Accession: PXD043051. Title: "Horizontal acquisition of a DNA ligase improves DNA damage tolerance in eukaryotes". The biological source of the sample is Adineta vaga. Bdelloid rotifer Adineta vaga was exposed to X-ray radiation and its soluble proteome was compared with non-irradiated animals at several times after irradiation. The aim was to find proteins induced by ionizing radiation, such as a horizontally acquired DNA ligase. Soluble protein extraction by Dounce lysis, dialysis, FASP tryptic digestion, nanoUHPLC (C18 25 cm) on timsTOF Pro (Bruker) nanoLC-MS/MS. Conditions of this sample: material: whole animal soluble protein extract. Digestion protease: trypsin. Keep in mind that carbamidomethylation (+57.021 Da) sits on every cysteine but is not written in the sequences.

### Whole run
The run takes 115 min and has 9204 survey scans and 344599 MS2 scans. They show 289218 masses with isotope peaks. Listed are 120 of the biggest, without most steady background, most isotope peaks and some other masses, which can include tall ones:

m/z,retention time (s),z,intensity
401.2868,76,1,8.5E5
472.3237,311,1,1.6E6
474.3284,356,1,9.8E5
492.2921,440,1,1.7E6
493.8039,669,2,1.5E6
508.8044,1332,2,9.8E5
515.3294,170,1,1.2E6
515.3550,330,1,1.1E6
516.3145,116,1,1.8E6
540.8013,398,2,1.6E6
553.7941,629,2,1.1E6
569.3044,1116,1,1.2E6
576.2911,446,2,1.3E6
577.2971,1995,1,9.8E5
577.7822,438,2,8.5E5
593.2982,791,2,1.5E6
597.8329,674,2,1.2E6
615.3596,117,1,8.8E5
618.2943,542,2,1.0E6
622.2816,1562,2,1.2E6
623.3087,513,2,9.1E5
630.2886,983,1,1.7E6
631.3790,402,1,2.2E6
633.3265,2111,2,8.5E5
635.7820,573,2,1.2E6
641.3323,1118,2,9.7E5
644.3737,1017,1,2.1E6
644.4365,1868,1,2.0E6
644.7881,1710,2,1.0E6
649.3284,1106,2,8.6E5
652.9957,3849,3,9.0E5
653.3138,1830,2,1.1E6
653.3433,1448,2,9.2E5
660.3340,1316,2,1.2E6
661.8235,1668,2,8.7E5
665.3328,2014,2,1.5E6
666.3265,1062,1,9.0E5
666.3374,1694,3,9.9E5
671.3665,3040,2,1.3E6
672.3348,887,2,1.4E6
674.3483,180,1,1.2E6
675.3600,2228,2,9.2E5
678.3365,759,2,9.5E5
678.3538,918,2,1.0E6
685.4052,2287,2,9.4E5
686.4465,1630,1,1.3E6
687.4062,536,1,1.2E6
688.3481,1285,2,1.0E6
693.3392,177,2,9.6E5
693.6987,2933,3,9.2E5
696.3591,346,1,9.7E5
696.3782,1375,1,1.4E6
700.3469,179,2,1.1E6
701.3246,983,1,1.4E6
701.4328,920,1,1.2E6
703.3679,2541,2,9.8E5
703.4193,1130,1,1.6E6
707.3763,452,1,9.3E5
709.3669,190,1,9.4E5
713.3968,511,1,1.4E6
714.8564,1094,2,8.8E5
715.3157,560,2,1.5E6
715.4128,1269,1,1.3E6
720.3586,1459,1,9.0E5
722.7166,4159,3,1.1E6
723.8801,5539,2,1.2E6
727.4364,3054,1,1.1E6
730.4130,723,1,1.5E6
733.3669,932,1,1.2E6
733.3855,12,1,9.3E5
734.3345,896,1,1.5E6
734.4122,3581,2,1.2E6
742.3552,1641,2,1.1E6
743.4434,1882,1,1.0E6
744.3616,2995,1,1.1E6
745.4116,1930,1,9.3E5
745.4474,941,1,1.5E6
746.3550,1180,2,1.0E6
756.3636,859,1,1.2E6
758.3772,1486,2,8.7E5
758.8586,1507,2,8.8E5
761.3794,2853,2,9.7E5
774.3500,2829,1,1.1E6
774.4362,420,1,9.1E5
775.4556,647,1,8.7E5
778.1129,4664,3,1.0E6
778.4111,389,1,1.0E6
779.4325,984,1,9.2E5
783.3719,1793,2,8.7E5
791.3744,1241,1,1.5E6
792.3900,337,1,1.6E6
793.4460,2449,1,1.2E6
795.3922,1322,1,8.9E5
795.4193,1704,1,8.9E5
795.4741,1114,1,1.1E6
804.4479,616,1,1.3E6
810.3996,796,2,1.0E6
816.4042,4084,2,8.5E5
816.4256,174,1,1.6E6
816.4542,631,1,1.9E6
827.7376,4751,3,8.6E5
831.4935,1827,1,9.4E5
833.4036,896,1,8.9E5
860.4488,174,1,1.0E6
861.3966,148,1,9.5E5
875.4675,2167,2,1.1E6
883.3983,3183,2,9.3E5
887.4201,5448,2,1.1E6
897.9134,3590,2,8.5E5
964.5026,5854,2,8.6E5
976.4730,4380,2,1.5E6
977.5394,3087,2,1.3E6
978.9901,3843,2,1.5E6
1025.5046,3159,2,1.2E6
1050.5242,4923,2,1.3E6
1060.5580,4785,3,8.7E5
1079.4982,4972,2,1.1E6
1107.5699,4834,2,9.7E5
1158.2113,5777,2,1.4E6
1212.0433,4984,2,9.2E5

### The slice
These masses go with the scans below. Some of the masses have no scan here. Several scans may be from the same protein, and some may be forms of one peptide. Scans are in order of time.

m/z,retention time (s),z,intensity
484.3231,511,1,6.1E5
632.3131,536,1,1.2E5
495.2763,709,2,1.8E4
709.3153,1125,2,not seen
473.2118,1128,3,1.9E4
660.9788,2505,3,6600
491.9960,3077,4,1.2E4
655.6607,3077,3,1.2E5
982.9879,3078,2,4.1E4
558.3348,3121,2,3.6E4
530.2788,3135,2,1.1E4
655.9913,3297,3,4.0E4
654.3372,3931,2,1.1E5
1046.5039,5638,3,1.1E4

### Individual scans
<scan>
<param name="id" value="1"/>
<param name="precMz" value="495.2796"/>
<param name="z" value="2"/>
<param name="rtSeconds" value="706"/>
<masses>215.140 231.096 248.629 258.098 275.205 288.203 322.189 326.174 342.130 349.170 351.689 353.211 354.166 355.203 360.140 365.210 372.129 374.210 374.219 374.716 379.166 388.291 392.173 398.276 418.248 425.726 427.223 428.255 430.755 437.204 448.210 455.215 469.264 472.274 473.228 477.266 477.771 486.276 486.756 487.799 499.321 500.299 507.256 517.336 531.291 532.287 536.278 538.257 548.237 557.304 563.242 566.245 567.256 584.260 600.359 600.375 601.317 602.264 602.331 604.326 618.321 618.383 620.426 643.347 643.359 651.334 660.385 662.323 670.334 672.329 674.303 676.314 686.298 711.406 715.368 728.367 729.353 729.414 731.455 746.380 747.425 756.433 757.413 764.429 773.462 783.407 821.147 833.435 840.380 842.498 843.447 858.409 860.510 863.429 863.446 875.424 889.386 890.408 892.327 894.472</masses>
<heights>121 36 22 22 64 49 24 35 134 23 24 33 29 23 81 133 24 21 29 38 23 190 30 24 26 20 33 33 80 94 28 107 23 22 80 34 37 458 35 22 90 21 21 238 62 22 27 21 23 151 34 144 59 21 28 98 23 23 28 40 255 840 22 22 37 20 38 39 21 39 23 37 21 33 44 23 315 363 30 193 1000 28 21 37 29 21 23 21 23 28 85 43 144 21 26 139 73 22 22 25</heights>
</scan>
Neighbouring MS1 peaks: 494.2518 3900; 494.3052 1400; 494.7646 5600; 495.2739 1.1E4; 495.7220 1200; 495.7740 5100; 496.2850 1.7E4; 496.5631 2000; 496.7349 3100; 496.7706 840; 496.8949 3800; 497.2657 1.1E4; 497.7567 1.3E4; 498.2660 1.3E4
Fragment ions: 275.205 (y2); 388.291 (y3); 517.336 (y4); 618.383 (y5); 747.425 (y6); 374.219 (y6++); 860.510 (y7); 430.755 (y7++); 473.228 (b4); 602.264 (b5); 843.447 (b7); 499.321 (y4-H2O); 500.299 (y4-NH3); 600.375 (y5-H2O); 729.414 (y6-H2O); 365.210 (y6-H2O++); 842.498 (y7-H2O); 354.166 (b3-H2O); 455.215 (b4-H2O); 584.260 (b5-H2O); 215.140 (a2); 486.276 (prec-H2O++); 231.096 (int ET); 342.130 (int ETE-H2O); 360.140 (int ETE); 472.274 (int TELK)
Peptide candidates:
1. ELETELKK (0.98)
Protein: Hemerythrin-like domain-containing protein (EDS130_LOCUS4600, A0A813SHC9, Adineta ricciae)

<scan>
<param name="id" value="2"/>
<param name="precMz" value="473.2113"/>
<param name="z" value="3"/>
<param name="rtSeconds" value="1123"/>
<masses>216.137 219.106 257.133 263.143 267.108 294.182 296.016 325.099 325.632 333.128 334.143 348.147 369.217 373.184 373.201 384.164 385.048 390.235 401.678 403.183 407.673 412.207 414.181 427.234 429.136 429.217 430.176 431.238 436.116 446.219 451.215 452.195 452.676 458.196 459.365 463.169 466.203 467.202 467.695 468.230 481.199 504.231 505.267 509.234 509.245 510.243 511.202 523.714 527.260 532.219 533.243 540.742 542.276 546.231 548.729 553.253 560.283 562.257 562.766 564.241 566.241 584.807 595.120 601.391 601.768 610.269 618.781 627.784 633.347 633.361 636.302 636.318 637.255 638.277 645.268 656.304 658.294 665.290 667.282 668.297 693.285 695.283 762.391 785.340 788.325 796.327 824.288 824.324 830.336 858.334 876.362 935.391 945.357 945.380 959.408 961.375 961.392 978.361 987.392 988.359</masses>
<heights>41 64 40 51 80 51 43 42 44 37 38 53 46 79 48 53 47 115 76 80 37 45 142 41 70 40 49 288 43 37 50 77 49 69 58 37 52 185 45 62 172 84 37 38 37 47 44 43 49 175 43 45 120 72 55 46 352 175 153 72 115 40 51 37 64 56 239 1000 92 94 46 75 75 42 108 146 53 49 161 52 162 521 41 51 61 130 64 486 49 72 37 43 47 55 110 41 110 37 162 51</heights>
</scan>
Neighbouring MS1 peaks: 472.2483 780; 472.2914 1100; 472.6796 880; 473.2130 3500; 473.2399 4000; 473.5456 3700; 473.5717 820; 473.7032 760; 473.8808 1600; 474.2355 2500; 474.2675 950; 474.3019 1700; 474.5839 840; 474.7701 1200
Fragment ions: 294.182 (y2); 431.238 (y3); 560.283 (y4); 562.257 (y8++); 627.784 (y9++); 451.215 (b3); 566.241 (b4); 695.283 (b5); 348.147 (b5++); 987.392 (b7); 542.276 (y4-H2O); 553.253 (y8-H2O++); 618.781 (y9-H2O++); 467.202 (prec-H2O+++); 414.181 (int EHF); 430.176 (int YEH); 532.219 (int MRDE); 564.241 (int RDEY)
Peptide candidates:
1. YMRDEYEHFK (0.99)
Protein: Hemerythrin-like domain-containing protein (EDS130_LOCUS4600, A0A813SHC9, Adineta ricciae)
Apparently also in the isolation window: FHLEEEGSVKDK (3+), giving 390.235 (y3); 527.260 (b4); 633.361 (y6); 656.304 (b5)

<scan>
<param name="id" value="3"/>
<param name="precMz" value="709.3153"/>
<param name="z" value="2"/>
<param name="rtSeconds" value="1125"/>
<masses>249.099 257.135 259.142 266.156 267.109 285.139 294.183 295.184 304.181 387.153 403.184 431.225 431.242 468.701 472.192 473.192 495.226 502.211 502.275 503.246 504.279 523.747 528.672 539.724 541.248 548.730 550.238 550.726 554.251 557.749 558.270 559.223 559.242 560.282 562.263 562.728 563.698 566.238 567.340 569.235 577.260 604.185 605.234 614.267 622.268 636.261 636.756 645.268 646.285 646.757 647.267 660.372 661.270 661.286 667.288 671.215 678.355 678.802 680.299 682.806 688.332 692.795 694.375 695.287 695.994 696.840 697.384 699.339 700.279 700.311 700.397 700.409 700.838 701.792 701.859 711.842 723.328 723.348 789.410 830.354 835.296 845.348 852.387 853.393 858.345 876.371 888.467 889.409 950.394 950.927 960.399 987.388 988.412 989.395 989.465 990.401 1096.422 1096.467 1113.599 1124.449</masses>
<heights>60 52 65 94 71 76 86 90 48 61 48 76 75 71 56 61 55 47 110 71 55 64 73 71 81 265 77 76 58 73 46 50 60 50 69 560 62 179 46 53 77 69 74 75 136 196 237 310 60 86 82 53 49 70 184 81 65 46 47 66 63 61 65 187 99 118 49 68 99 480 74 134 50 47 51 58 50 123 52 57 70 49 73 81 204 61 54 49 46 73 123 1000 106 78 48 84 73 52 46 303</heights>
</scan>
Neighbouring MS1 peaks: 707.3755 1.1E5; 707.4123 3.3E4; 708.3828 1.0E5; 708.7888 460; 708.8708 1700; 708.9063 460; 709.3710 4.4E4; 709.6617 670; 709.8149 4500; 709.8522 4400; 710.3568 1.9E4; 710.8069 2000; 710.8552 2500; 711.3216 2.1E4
The same neutral mass as scan 2, at another charge and at about the same time. Shared peaks include scan 2's b4, b5, b7, y2, y3, y4 and y8++.
Fragment ions: 294.183 (y2); 431.242 (y3); 560.282 (y4); 723.348 (y5); 852.387 (y6); 562.263 (y8++); 566.238 (b4); 695.287 (b5); 858.345 (b6); 987.388 (b7); 1124.449 (b8); 562.728 (b8++); 636.261 (b9++); 950.394 (y7-NH3); 667.288 (a5); 830.354 (a6); 700.311 (prec-H2O++)
Peptide candidates:
1. YMRDEYEHFK (0.99)
Protein: Hemerythrin-like domain-containing protein (EDS130_LOCUS4600, A0A813SHC9, Adineta ricciae)

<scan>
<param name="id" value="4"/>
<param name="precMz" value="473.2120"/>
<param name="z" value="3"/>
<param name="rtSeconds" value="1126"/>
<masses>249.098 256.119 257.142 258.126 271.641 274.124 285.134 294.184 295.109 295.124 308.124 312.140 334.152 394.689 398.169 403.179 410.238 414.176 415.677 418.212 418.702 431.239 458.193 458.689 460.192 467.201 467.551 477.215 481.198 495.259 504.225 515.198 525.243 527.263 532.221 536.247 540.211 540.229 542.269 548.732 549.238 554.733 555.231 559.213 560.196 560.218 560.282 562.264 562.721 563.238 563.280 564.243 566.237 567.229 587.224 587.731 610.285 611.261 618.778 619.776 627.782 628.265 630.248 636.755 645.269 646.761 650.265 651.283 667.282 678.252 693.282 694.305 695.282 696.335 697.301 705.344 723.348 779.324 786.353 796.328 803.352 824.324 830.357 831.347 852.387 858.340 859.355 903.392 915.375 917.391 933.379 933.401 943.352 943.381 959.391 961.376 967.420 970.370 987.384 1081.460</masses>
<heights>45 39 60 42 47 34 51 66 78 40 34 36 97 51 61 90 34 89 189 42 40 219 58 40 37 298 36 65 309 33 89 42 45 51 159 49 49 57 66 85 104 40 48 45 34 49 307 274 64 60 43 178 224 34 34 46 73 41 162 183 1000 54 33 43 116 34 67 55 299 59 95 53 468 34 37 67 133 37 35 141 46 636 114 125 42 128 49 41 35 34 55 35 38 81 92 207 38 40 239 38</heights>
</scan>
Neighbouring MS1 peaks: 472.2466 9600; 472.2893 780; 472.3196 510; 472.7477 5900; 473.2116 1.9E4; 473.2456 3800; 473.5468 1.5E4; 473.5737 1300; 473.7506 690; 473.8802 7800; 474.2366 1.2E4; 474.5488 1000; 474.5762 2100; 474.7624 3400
Same neutral mass as scan 3, in a different charge state and at about the same time. Shared peaks include that scan's b7, b8++, y2, y3, y4, y5, y6 and y8++.
Fragment ions: 294.184 (y2); 431.239 (y3); 560.282 (y4); 723.348 (y5); 852.387 (y6); 967.420 (y7); 562.264 (y8++); 627.782 (y9++); 295.109 (b2); 566.237 (b4); 695.282 (b5); 858.340 (b6); 987.384 (b7); 562.721 (b8++); 542.269 (y4-H2O); 271.641 (y4-H2O++); 705.344 (y5-H2O); 618.778 (y9-H2O++); 678.252 (b5-NH3); 970.370 (b7-NH3); 667.282 (a5); 959.391 (a7); 467.201 (prec-H2O+++); 414.176 (int EHF); 532.221 (int MRDE); 559.213 (int EYEH); 564.243 (int RDEY)
Peptide candidates:
1. YMRDEYEHFK (0.99)
Protein: Hemerythrin-like domain-containing protein (EDS130_LOCUS4600, A0A813SHC9, Adineta ricciae)

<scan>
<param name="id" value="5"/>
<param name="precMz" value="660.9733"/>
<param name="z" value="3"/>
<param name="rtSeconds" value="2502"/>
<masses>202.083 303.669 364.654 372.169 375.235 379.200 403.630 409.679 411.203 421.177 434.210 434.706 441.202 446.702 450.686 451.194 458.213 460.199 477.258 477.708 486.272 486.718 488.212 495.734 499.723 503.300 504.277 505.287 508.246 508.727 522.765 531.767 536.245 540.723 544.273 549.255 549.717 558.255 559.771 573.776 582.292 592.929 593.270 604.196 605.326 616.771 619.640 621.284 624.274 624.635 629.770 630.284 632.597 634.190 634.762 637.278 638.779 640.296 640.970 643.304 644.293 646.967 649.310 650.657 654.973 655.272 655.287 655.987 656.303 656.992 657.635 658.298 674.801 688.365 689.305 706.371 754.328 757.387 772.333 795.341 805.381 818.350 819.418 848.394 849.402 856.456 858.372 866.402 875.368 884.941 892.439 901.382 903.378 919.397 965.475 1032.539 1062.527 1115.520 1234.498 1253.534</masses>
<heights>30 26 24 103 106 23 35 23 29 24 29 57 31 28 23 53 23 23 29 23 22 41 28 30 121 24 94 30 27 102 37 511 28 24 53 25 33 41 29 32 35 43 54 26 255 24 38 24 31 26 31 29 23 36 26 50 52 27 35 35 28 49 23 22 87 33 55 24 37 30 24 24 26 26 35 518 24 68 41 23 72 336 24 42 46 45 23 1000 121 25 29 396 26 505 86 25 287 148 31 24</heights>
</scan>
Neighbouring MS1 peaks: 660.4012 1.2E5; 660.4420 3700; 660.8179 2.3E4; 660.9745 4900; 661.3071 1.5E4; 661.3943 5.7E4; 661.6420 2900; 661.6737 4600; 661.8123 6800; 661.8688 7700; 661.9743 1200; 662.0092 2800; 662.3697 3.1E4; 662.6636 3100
Fragment ions: 375.235 (y3); 504.277 (y4); 605.326 (y5); 706.371 (y6); 866.402 (y7); 965.475 (y8); 1062.527 (y9); 531.767 (y9++); 582.292 (y10++); 805.381 (y14++); 372.169 (b3); 655.287 (b6); 818.350 (b7); 409.679 (b7++); 919.397 (b8); 460.199 (b8++); 508.727 (b9++); 1115.520 (b10); 558.255 (b10++); 486.272 (y4-H2O); 688.365 (y6-H2O); 848.394 (y7-H2O); 522.765 (y9-H2O++); 573.776 (y10-NH3++); 637.278 (b6-H2O); 901.382 (b8-H2O); 451.194 (b8-H2O++); 499.723 (b9-H2O++); 549.255 (b10-H2O++); 654.973 (prec-H2O+++)
Peptide candidates:
1. FSHPADYTPVCTTELSR (0.99)
Protein: Thioredoxin domain-containing protein (EDS130_LOCUS20785, A0A814KRI7, Adineta ricciae)

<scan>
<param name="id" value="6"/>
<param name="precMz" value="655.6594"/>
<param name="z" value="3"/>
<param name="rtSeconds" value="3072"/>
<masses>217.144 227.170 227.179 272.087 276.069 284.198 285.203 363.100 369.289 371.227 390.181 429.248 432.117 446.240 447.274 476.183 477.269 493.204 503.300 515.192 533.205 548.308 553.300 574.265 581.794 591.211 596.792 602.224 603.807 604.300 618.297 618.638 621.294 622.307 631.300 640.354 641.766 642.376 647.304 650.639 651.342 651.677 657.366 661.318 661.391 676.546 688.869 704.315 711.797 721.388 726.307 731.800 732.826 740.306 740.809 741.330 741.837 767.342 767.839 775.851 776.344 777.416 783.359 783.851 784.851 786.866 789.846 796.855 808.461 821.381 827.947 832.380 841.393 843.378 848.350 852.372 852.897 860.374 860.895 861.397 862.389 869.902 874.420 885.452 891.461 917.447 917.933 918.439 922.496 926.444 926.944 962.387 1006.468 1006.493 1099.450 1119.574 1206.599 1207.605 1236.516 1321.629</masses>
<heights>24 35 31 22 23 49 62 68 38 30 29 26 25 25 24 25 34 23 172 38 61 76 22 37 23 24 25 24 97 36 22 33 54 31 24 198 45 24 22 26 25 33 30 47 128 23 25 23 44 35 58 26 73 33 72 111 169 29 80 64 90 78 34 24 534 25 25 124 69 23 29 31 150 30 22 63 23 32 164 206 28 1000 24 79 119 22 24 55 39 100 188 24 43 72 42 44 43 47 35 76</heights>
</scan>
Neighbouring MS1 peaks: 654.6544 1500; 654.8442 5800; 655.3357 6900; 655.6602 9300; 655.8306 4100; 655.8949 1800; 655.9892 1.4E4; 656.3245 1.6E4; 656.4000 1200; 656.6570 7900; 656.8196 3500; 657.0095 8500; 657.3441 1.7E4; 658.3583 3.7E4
Fragment ions: 503.300 (y4); 640.354 (y5); 777.416 (y6); 891.461 (y7); 446.240 (y7++); 1006.493 (y8); 1119.574 (y9); 1206.599 (y10); 603.807 (y10++); 1321.629 (y11); 661.318 (y11++); 741.330 (y12++); 784.851 (y13++); 841.393 (y14++); 869.902 (y15++); 926.444 (y16++); 227.179 (b2); 284.198 (b3); 429.248 (y3-NH3); 732.826 (y12-NH3++); 775.851 (y13-H2O++); 776.344 (y13-NH3++); 832.380 (y14-H2O++); 860.895 (y15-H2O++); 861.397 (y15-NH3++); 917.447 (y16-H2O++); 917.933 (y16-NH3++); 363.100 (int SCD); 371.227 (int IGLS); 476.183 (int LSCD); 741.837 (y12++ isotope); 926.944 (y16++ isotope); 1207.605 (y10 isotope)
Peptide candidates:
1. LIGLSCDSLDNHHGWIK (0.50)
2. LIGLSCDSIDNHHGWIK (0.50)
Protein: Thioredoxin domain-containing protein (EDS130_LOCUS20785, A0A814KRI7, Adineta ricciae)

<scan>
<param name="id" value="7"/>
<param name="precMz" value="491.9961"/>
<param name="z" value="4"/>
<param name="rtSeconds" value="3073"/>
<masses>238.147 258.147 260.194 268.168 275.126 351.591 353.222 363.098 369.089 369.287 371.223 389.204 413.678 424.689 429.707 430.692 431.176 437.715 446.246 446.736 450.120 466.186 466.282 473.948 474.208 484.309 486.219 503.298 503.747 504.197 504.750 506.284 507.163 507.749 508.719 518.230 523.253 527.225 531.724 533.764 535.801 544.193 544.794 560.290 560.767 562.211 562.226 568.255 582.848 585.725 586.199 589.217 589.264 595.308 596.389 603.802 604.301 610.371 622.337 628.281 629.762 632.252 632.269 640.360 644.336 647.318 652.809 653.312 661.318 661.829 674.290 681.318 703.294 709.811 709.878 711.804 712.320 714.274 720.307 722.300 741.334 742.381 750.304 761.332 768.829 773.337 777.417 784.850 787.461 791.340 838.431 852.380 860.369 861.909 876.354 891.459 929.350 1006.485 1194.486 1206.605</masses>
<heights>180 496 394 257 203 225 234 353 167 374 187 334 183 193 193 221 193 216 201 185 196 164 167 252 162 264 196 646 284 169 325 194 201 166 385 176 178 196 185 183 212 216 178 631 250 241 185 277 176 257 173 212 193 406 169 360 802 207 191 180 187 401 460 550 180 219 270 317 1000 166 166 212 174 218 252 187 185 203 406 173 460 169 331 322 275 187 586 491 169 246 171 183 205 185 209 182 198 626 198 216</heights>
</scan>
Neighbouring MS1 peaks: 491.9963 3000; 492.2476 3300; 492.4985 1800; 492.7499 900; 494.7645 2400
Fragment ions: 260.194 (y2); 503.298 (y4); 640.360 (y5); 777.417 (y6); 891.459 (y7); 1006.485 (y8); 503.747 (y8++); 560.290 (y9++); 1206.605 (y10); 603.802 (y10++); 661.318 (y11++); 741.334 (y12++); 784.850 (y13++); 484.309 (b5); 437.715 (y7-NH3++); 652.809 (y11-NH3++); 258.147 (int GLS); 363.098 (int SCD); 431.176 (int DSLD); 504.197 (int DNHH); 518.230 (int HHGW); 653.312 (y11-NH3++ isotope)
Peptide candidates:
1. LIGLSCDSLDNHHGWIK (0.50)
2. LIGLSCDSIDNHHGWIK (0.50)
Protein: Thioredoxin domain-containing protein (EDS130_LOCUS20785, A0A814KRI7, Adineta ricciae)

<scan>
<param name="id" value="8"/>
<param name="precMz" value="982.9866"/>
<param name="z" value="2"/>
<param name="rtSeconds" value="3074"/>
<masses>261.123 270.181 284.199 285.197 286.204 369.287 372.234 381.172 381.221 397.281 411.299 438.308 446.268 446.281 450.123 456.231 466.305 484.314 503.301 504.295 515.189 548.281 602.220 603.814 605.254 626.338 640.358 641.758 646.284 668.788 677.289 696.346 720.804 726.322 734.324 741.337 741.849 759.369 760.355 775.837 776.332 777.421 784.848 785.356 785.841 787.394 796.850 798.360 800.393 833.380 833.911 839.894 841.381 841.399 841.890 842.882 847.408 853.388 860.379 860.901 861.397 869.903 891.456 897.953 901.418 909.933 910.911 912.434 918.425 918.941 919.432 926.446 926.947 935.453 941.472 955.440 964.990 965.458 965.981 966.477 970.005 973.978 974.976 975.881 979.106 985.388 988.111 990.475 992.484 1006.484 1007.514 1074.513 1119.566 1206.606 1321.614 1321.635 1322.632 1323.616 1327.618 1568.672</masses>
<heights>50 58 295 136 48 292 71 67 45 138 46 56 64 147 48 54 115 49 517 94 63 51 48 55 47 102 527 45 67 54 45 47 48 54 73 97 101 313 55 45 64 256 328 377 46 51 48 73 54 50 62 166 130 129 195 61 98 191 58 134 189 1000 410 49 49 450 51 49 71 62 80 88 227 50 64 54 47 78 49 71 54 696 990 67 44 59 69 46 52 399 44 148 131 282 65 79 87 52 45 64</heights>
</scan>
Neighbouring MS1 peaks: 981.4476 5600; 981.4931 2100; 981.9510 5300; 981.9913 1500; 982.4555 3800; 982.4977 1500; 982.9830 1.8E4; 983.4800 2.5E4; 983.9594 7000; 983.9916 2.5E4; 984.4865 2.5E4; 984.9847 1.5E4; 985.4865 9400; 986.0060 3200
Fragment ions: 446.281 (y3); 503.301 (y4); 640.358 (y5); 777.421 (y6); 891.456 (y7); 1006.484 (y8); 1119.566 (y9); 1206.606 (y10); 603.814 (y10++); 1321.635 (y11); 741.337 (y12++); 1568.672 (y13); 784.848 (y13++); 841.399 (y14++); 869.903 (y15++); 926.446 (y16++); 284.199 (b3); 397.281 (b4); 484.314 (b5); 759.369 (b7); 1074.513 (b10); 760.355 (b14++); 853.388 (b15++); 909.933 (b16++); 775.837 (y13-H2O++); 776.332 (y13-NH3++); 860.901 (y15-H2O++); 861.397 (y15-NH3++); 466.305 (b5-H2O); 626.338 (b6-H2O); 941.472 (b9-H2O); 901.418 (b16-NH3++); 369.287 (a4); 973.978 (prec-H2O++); 785.356 (y13++ isotope); 1322.632 (y11 isotope)
Peptide candidates:
1. LIGLSCDSLDNHHGWIK (0.50)
2. LIGLSCDSIDNHHGWIK (0.50)
Protein: Thioredoxin domain-containing protein (EDS130_LOCUS20785, A0A814KRI7, Adineta ricciae)

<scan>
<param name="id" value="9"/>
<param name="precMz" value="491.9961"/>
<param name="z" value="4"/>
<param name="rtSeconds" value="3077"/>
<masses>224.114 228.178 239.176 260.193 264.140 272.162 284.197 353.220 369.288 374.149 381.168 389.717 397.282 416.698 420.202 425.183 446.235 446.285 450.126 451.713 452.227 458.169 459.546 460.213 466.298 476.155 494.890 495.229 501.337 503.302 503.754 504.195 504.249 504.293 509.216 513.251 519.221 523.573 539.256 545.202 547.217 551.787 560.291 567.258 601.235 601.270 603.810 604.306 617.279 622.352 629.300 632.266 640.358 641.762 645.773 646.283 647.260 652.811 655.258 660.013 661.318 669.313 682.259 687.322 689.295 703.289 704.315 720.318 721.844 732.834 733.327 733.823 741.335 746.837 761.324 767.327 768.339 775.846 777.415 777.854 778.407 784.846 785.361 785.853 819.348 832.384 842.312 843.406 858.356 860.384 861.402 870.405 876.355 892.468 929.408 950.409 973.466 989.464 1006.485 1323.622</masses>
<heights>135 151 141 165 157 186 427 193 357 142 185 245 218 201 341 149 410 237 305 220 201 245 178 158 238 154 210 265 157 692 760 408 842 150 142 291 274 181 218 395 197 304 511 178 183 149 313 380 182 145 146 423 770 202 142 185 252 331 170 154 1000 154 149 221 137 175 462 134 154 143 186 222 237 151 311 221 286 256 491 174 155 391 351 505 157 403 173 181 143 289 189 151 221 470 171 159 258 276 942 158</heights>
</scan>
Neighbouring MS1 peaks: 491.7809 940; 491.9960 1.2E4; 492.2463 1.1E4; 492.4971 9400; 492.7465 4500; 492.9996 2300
Fragment ions: 260.193 (y2); 446.285 (y3); 503.302 (y4); 640.358 (y5); 777.415 (y6); 446.235 (y7++); 1006.485 (y8); 503.754 (y8++); 560.291 (y9++); 603.810 (y10++); 661.318 (y11++); 741.335 (y12++); 784.846 (y13++); 523.573 (y13+++); 284.197 (b3); 397.282 (b4); 989.464 (y8-NH3); 495.229 (y8-NH3++); 652.811 (y11-NH3++); 732.834 (y12-NH3++); 775.846 (y13-H2O++); 832.384 (y14-H2O++); 861.402 (y15-NH3++); 466.298 (b5-H2O); 369.288 (a4); 381.168 (int HGW); 504.195 (int DNHH); 604.306 (y10++ isotope)
Peptide candidates:
1. LIGLSCDSLDNHHGWIK (0.50)
2. LIGLSCDSIDNHHGWIK (0.50)
Protein: Thioredoxin domain-containing protein (EDS130_LOCUS20785, A0A814KRI7, Adineta ricciae)

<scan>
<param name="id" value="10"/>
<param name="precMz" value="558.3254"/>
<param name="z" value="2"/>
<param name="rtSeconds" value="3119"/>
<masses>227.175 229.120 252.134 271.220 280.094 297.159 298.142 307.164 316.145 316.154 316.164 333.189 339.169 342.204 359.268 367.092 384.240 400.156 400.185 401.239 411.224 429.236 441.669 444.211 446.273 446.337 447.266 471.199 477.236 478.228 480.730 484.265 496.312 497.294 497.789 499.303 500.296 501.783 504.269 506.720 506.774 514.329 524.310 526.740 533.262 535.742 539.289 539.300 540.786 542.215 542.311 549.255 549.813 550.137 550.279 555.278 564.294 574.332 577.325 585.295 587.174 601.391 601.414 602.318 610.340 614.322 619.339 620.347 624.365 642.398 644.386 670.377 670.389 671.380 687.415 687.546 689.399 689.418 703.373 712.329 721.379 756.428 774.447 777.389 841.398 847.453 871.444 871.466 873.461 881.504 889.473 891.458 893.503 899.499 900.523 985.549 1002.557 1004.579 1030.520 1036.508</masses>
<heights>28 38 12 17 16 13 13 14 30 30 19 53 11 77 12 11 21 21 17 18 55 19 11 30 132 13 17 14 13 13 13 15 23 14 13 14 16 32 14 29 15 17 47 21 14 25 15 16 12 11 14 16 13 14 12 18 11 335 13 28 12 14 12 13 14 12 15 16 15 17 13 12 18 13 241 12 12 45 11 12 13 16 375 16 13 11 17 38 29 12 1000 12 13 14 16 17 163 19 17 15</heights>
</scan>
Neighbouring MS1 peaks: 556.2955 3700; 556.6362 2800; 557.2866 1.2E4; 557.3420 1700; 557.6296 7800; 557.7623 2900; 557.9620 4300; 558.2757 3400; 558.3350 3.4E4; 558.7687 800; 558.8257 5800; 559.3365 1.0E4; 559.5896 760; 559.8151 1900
Fragment ions: 333.189 (y3); 446.273 (y4); 574.332 (y5); 687.415 (y6); 774.447 (y7); 889.473 (y8); 1002.557 (y9); 501.783 (y9++); 227.175 (b2); 342.204 (b3); 429.236 (b4); 542.311 (b5); 670.377 (b6); 316.164 (y3-NH3); 670.389 (y6-NH3); 756.428 (y7-H2O); 871.466 (y8-H2O); 411.224 (b4-H2O); 524.310 (b5-H2O); 401.239 (a4); 549.813 (prec-NH3++); 229.120 (int LD); 444.211 (int DSLQ)
Peptide candidates:
1. LLDSLQLSAR (0.99)
Protein: a variant or close relative of Thioredoxin domain-containing protein (EDS130_LOCUS20785, A0A814KRI7, Adineta ricciae)

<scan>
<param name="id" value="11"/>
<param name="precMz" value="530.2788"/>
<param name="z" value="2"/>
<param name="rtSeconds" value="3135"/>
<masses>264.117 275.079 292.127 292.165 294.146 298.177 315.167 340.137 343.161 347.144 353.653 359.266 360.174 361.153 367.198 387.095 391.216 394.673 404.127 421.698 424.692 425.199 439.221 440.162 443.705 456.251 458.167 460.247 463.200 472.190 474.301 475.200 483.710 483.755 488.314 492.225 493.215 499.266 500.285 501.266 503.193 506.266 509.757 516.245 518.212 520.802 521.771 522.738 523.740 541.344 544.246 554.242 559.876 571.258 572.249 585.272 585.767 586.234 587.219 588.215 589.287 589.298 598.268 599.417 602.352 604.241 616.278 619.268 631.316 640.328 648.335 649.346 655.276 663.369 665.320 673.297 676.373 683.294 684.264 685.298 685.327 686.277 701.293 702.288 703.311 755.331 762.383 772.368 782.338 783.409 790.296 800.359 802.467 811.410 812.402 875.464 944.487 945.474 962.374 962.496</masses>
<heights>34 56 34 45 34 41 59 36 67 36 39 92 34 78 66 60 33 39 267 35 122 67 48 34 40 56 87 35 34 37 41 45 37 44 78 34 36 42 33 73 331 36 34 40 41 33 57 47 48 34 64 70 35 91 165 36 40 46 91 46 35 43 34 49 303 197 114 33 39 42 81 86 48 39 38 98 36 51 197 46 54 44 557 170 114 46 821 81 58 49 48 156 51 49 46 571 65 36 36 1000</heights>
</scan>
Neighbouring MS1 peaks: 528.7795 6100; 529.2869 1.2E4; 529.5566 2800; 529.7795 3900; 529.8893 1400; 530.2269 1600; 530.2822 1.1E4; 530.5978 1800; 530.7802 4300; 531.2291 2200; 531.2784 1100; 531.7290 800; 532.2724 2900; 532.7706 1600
Fragment ions: none
Peptide candidates: not identified

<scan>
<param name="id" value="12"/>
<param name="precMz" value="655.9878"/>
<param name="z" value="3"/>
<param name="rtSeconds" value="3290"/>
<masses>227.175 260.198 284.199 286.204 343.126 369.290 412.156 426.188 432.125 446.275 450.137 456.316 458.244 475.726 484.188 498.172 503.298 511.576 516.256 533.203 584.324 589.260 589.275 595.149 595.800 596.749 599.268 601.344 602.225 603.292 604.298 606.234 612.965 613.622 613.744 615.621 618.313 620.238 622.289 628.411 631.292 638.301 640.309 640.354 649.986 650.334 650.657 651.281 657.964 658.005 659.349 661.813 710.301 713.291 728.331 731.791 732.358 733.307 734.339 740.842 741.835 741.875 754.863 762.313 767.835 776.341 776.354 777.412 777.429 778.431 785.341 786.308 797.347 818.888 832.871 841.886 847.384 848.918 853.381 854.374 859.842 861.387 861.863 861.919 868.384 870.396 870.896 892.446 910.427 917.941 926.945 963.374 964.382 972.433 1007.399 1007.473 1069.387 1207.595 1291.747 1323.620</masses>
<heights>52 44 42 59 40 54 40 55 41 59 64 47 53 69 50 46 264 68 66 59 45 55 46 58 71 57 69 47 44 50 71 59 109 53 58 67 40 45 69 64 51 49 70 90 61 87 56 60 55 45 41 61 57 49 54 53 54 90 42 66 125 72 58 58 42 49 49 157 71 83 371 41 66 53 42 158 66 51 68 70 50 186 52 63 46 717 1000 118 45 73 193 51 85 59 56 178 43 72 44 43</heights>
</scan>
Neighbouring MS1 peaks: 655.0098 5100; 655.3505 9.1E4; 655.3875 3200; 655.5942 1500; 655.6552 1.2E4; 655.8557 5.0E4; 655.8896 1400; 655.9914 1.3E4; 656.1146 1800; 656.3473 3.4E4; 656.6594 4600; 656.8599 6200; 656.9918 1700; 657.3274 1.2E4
Fragment ions: 260.198 (y2); 446.275 (y3); 503.298 (y4); 640.354 (y5); 777.412 (y6); 892.446 (y7); 1007.473 (y8); 1207.595 (y10); 604.298 (y10++); 661.813 (y11++); 741.835 (y12++); 785.341 (y13++); 841.886 (y14++); 870.396 (y15++); 926.945 (y16++); 227.175 (b2); 284.199 (b3); 910.427 (b16++); 733.307 (y12-NH3++); 776.341 (y13-H2O++); 832.871 (y14-H2O++); 861.387 (y15-H2O++); 917.941 (y16-H2O++); 649.986 (prec-H2O+++); 870.896 (y15++ isotope)
Peptide candidates:
1. LIGLSCDSLDN(deam)HHGWIK (0.70)
2. LIGLSCDSIDN(deam)HHGWIK (0.30)
Protein: Thioredoxin domain-containing protein (EDS130_LOCUS20785, A0A814KRI7, Adineta ricciae)

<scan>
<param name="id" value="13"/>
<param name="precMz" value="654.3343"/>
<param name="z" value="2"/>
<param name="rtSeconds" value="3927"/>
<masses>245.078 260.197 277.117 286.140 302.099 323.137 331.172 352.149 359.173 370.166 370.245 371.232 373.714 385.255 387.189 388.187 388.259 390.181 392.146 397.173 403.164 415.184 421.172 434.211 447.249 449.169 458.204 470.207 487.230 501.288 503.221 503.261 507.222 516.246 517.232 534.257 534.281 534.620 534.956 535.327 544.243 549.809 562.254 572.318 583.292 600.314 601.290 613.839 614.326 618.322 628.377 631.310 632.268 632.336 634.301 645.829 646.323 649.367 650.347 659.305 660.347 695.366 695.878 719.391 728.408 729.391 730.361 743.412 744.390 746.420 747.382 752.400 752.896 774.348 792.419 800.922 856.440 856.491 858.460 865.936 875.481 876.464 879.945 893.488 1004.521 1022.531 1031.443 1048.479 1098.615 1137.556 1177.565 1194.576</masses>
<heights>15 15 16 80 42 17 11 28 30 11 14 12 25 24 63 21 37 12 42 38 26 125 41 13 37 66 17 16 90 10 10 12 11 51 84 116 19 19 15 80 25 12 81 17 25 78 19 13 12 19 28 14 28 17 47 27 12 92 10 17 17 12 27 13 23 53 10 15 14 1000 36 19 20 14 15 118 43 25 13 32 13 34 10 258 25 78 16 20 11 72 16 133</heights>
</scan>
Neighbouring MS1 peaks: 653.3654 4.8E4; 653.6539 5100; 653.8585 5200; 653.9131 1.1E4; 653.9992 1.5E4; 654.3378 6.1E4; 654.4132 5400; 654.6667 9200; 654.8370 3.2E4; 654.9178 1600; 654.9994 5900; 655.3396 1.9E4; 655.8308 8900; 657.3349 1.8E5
Fragment ions: 260.197 (y2); 388.259 (y3); 535.327 (y4); 649.367 (y5); 746.420 (y6); 373.714 (y6++); 893.488 (y7); 447.249 (y7++); 1022.531 (y8); 1137.556 (y9); 1194.576 (y10); 286.140 (b3); 415.184 (b4); 562.254 (b5); 659.305 (b6); 1048.479 (b9); 370.245 (y3-H2O); 371.232 (y3-NH3); 632.336 (y5-NH3); 729.391 (y6-NH3); 876.464 (y7-NH3); 503.261 (y8-NH3++); 1177.565 (y10-NH3); 397.173 (b4-H2O); 544.243 (b5-H2O); 1031.443 (b9-NH3); 387.189 (a4); 534.257 (a5); 631.310 (a6); 645.829 (prec-NH3++); 245.078 (int DQ(deam)); 277.117 (int Q(deam)F); 302.099 (int GDQ(deam)); 359.173 (int FPN); 390.181 (int NFQ); 392.146 (int DQ(deam)F); 449.169 (int GDQ(deam)F); 487.230 (int PNFQ); 600.314 (int PNFQL)
Peptide candidates:
1. LGDQ(deam)FPNFQLK (0.99)
Protein: Thioredoxin domain-containing protein (EDS130_LOCUS20785, A0A814KRI7, Adineta ricciae)

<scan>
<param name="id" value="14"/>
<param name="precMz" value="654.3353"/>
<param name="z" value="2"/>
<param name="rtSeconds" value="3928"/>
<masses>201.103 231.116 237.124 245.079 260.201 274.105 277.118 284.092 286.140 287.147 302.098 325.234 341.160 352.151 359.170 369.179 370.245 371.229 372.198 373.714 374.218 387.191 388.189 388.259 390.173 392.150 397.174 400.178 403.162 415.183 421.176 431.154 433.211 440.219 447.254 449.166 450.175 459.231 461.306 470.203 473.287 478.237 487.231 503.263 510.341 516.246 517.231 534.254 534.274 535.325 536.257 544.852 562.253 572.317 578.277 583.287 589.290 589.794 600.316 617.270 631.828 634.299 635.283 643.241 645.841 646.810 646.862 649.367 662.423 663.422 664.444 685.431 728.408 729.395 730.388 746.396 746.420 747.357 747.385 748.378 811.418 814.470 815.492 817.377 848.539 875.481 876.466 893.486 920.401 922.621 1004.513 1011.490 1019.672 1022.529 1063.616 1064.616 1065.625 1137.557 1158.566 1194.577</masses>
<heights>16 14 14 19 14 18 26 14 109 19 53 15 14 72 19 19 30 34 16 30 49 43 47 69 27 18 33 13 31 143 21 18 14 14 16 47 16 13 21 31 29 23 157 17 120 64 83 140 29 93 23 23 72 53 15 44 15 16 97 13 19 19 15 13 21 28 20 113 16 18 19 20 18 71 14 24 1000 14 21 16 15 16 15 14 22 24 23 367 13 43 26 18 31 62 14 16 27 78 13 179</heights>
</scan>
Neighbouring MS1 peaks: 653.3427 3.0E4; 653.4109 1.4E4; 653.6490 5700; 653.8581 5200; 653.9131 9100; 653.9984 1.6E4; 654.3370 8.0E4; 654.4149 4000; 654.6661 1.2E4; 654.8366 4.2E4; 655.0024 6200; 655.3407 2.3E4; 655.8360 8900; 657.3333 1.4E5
Same precursor as scan 13 and at about the same time. Recurring here: that scan's y5, y6, y6++, y7, y7++, y8, y9 and y10.
Fragment ions: 260.201 (y2); 388.259 (y3); 535.325 (y4); 649.367 (y5); 746.420 (y6); 373.714 (y6++); 893.486 (y7); 447.254 (y7++); 1022.529 (y8); 1137.557 (y9); 1194.577 (y10); 286.140 (b3); 415.183 (b4); 562.253 (b5); 920.401 (b8); 370.245 (y3-H2O); 371.229 (y3-NH3); 729.395 (y6-NH3); 876.466 (y7-NH3); 503.263 (y8-NH3++); 589.290 (y10-NH3++); 397.174 (b4-H2O); 387.191 (a4); 534.254 (a5); 245.079 (int DQ(deam)); 277.118 (int Q(deam)F); 302.098 (int GDQ(deam)); 359.170 (int FPN); 449.166 (int GDQ(deam)F); 487.231 (int PNFQ); 600.316 (int PNFQL); 589.794 (y10-NH3++ isotope)
Peptide candidates:
1. LGDQ(deam)FPNFQLK (0.99)
Protein: Thioredoxin domain-containing protein (EDS130_LOCUS20785, A0A814KRI7, Adineta ricciae)

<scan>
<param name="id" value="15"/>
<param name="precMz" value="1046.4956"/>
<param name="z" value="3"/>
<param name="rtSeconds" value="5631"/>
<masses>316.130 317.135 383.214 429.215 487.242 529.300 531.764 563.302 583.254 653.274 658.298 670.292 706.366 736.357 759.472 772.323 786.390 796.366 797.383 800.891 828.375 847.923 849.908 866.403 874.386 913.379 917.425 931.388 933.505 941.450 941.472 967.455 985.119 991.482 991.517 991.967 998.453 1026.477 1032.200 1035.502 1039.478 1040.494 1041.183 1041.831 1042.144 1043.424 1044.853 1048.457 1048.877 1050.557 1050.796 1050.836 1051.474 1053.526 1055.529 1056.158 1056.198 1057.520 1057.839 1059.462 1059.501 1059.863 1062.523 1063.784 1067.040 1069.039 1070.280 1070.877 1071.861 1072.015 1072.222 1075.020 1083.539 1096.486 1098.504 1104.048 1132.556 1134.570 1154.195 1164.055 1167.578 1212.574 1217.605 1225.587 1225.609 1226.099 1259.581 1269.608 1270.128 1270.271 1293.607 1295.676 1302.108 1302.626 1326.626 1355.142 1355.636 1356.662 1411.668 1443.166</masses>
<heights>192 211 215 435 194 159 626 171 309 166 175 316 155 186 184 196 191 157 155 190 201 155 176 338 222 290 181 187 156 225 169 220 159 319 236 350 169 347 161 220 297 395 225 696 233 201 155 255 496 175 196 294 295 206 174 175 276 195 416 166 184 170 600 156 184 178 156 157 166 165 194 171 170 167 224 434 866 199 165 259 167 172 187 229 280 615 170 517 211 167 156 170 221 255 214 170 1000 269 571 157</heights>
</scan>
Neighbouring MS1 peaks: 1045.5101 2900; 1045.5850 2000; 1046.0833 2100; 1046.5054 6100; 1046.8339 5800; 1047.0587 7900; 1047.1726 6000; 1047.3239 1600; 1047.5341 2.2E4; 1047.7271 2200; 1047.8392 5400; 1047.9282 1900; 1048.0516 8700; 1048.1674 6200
Against scan 5, the neutral mass is about 1156.57 Da heavier. Shared peaks include scan 5's y6, y7, y9 and y9++.
Fragment ions: 706.366 (y6); 866.403 (y7); 1062.523 (y9); 531.764 (y9++); 1326.626 (y11); 917.425 (y16++); 1104.048 (y19++); 1132.556 (y20++); 1225.587 (y21++); 1355.142 (y24++); 1411.668 (y25++); 941.450 (y25+++); 316.130 (b2); 429.215 (b3); 874.386 (b7); 931.388 (b8); 487.242 (y4-NH3); 796.366 (y14-H2O++); 583.254 (b5-H2O); 670.292 (b6-H2O); 913.379 (b8-H2O); 1026.477 (b9-H2O); 1040.494 (prec-H2O+++); 1226.099 (y21++ isotope)
Peptide candidates:
1. EWLGDSWGILFSHPADYTPVCTTELSR (0.90)
Protein: Thioredoxin domain-containing protein (EDS130_LOCUS20785, A0A814KRI7, Adineta ricciae)

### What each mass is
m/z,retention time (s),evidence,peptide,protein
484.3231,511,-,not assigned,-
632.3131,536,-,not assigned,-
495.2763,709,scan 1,ELETELKK,Hemerythrin-like domain-containing protein (A0A813SHC9)
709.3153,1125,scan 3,YMRDEYEHFK,Hemerythrin-like domain-containing protein (A0A813SHC9)
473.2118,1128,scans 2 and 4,YMRDEYEHFK,Hemerythrin-like domain-containing protein (A0A813SHC9)
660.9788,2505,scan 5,FSHPADYTPVCTTELSR,Thioredoxin domain-containing protein (A0A814KRI7)
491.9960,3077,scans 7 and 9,LIGLSCDSLDNHHGWIK (I or L uncertain),Thioredoxin domain-containing protein (A0A814KRI7)
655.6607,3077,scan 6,LIGLSCDSLDNHHGWIK (I or L uncertain),Thioredoxin domain-containing protein (A0A814KRI7)
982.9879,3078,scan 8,LIGLSCDSLDNHHGWIK (I or L uncertain),Thioredoxin domain-containing protein (A0A814KRI7)
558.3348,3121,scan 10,LLDSLQLSAR,a variant or close relative of Thioredoxin domain-containing protein (A0A814KRI7)
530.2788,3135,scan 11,not assigned,-
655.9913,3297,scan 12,LIGLSCDSLDN(deam)HHGWIK (I or L uncertain),Thioredoxin domain-containing protein (A0A814KRI7)
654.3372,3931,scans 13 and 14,LGDQ(deam)FPNFQLK,Thioredoxin domain-containing protein (A0A814KRI7)
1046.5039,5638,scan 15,EWLGDSWGILFSHPADYTPVCTTELSR,Thioredoxin domain-containing protein (A0A814KRI7)

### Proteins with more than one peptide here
- Scans 1, 2, 3 and 4: 2 peptides of Hemerythrin-like domain-containing protein (EDS130_LOCUS4600, A0A813SHC9, Adineta ricciae). These scans cover residues 21-30 and 88-95 of its 180 residues.
- Scans 5, 6, 7, 8, 9, 10, 12, 13, 14 and 15: 5 peptides of Thioredoxin domain-containing protein (EDS130_LOCUS20785, A0A814KRI7, Adineta ricciae) or of its close relatives.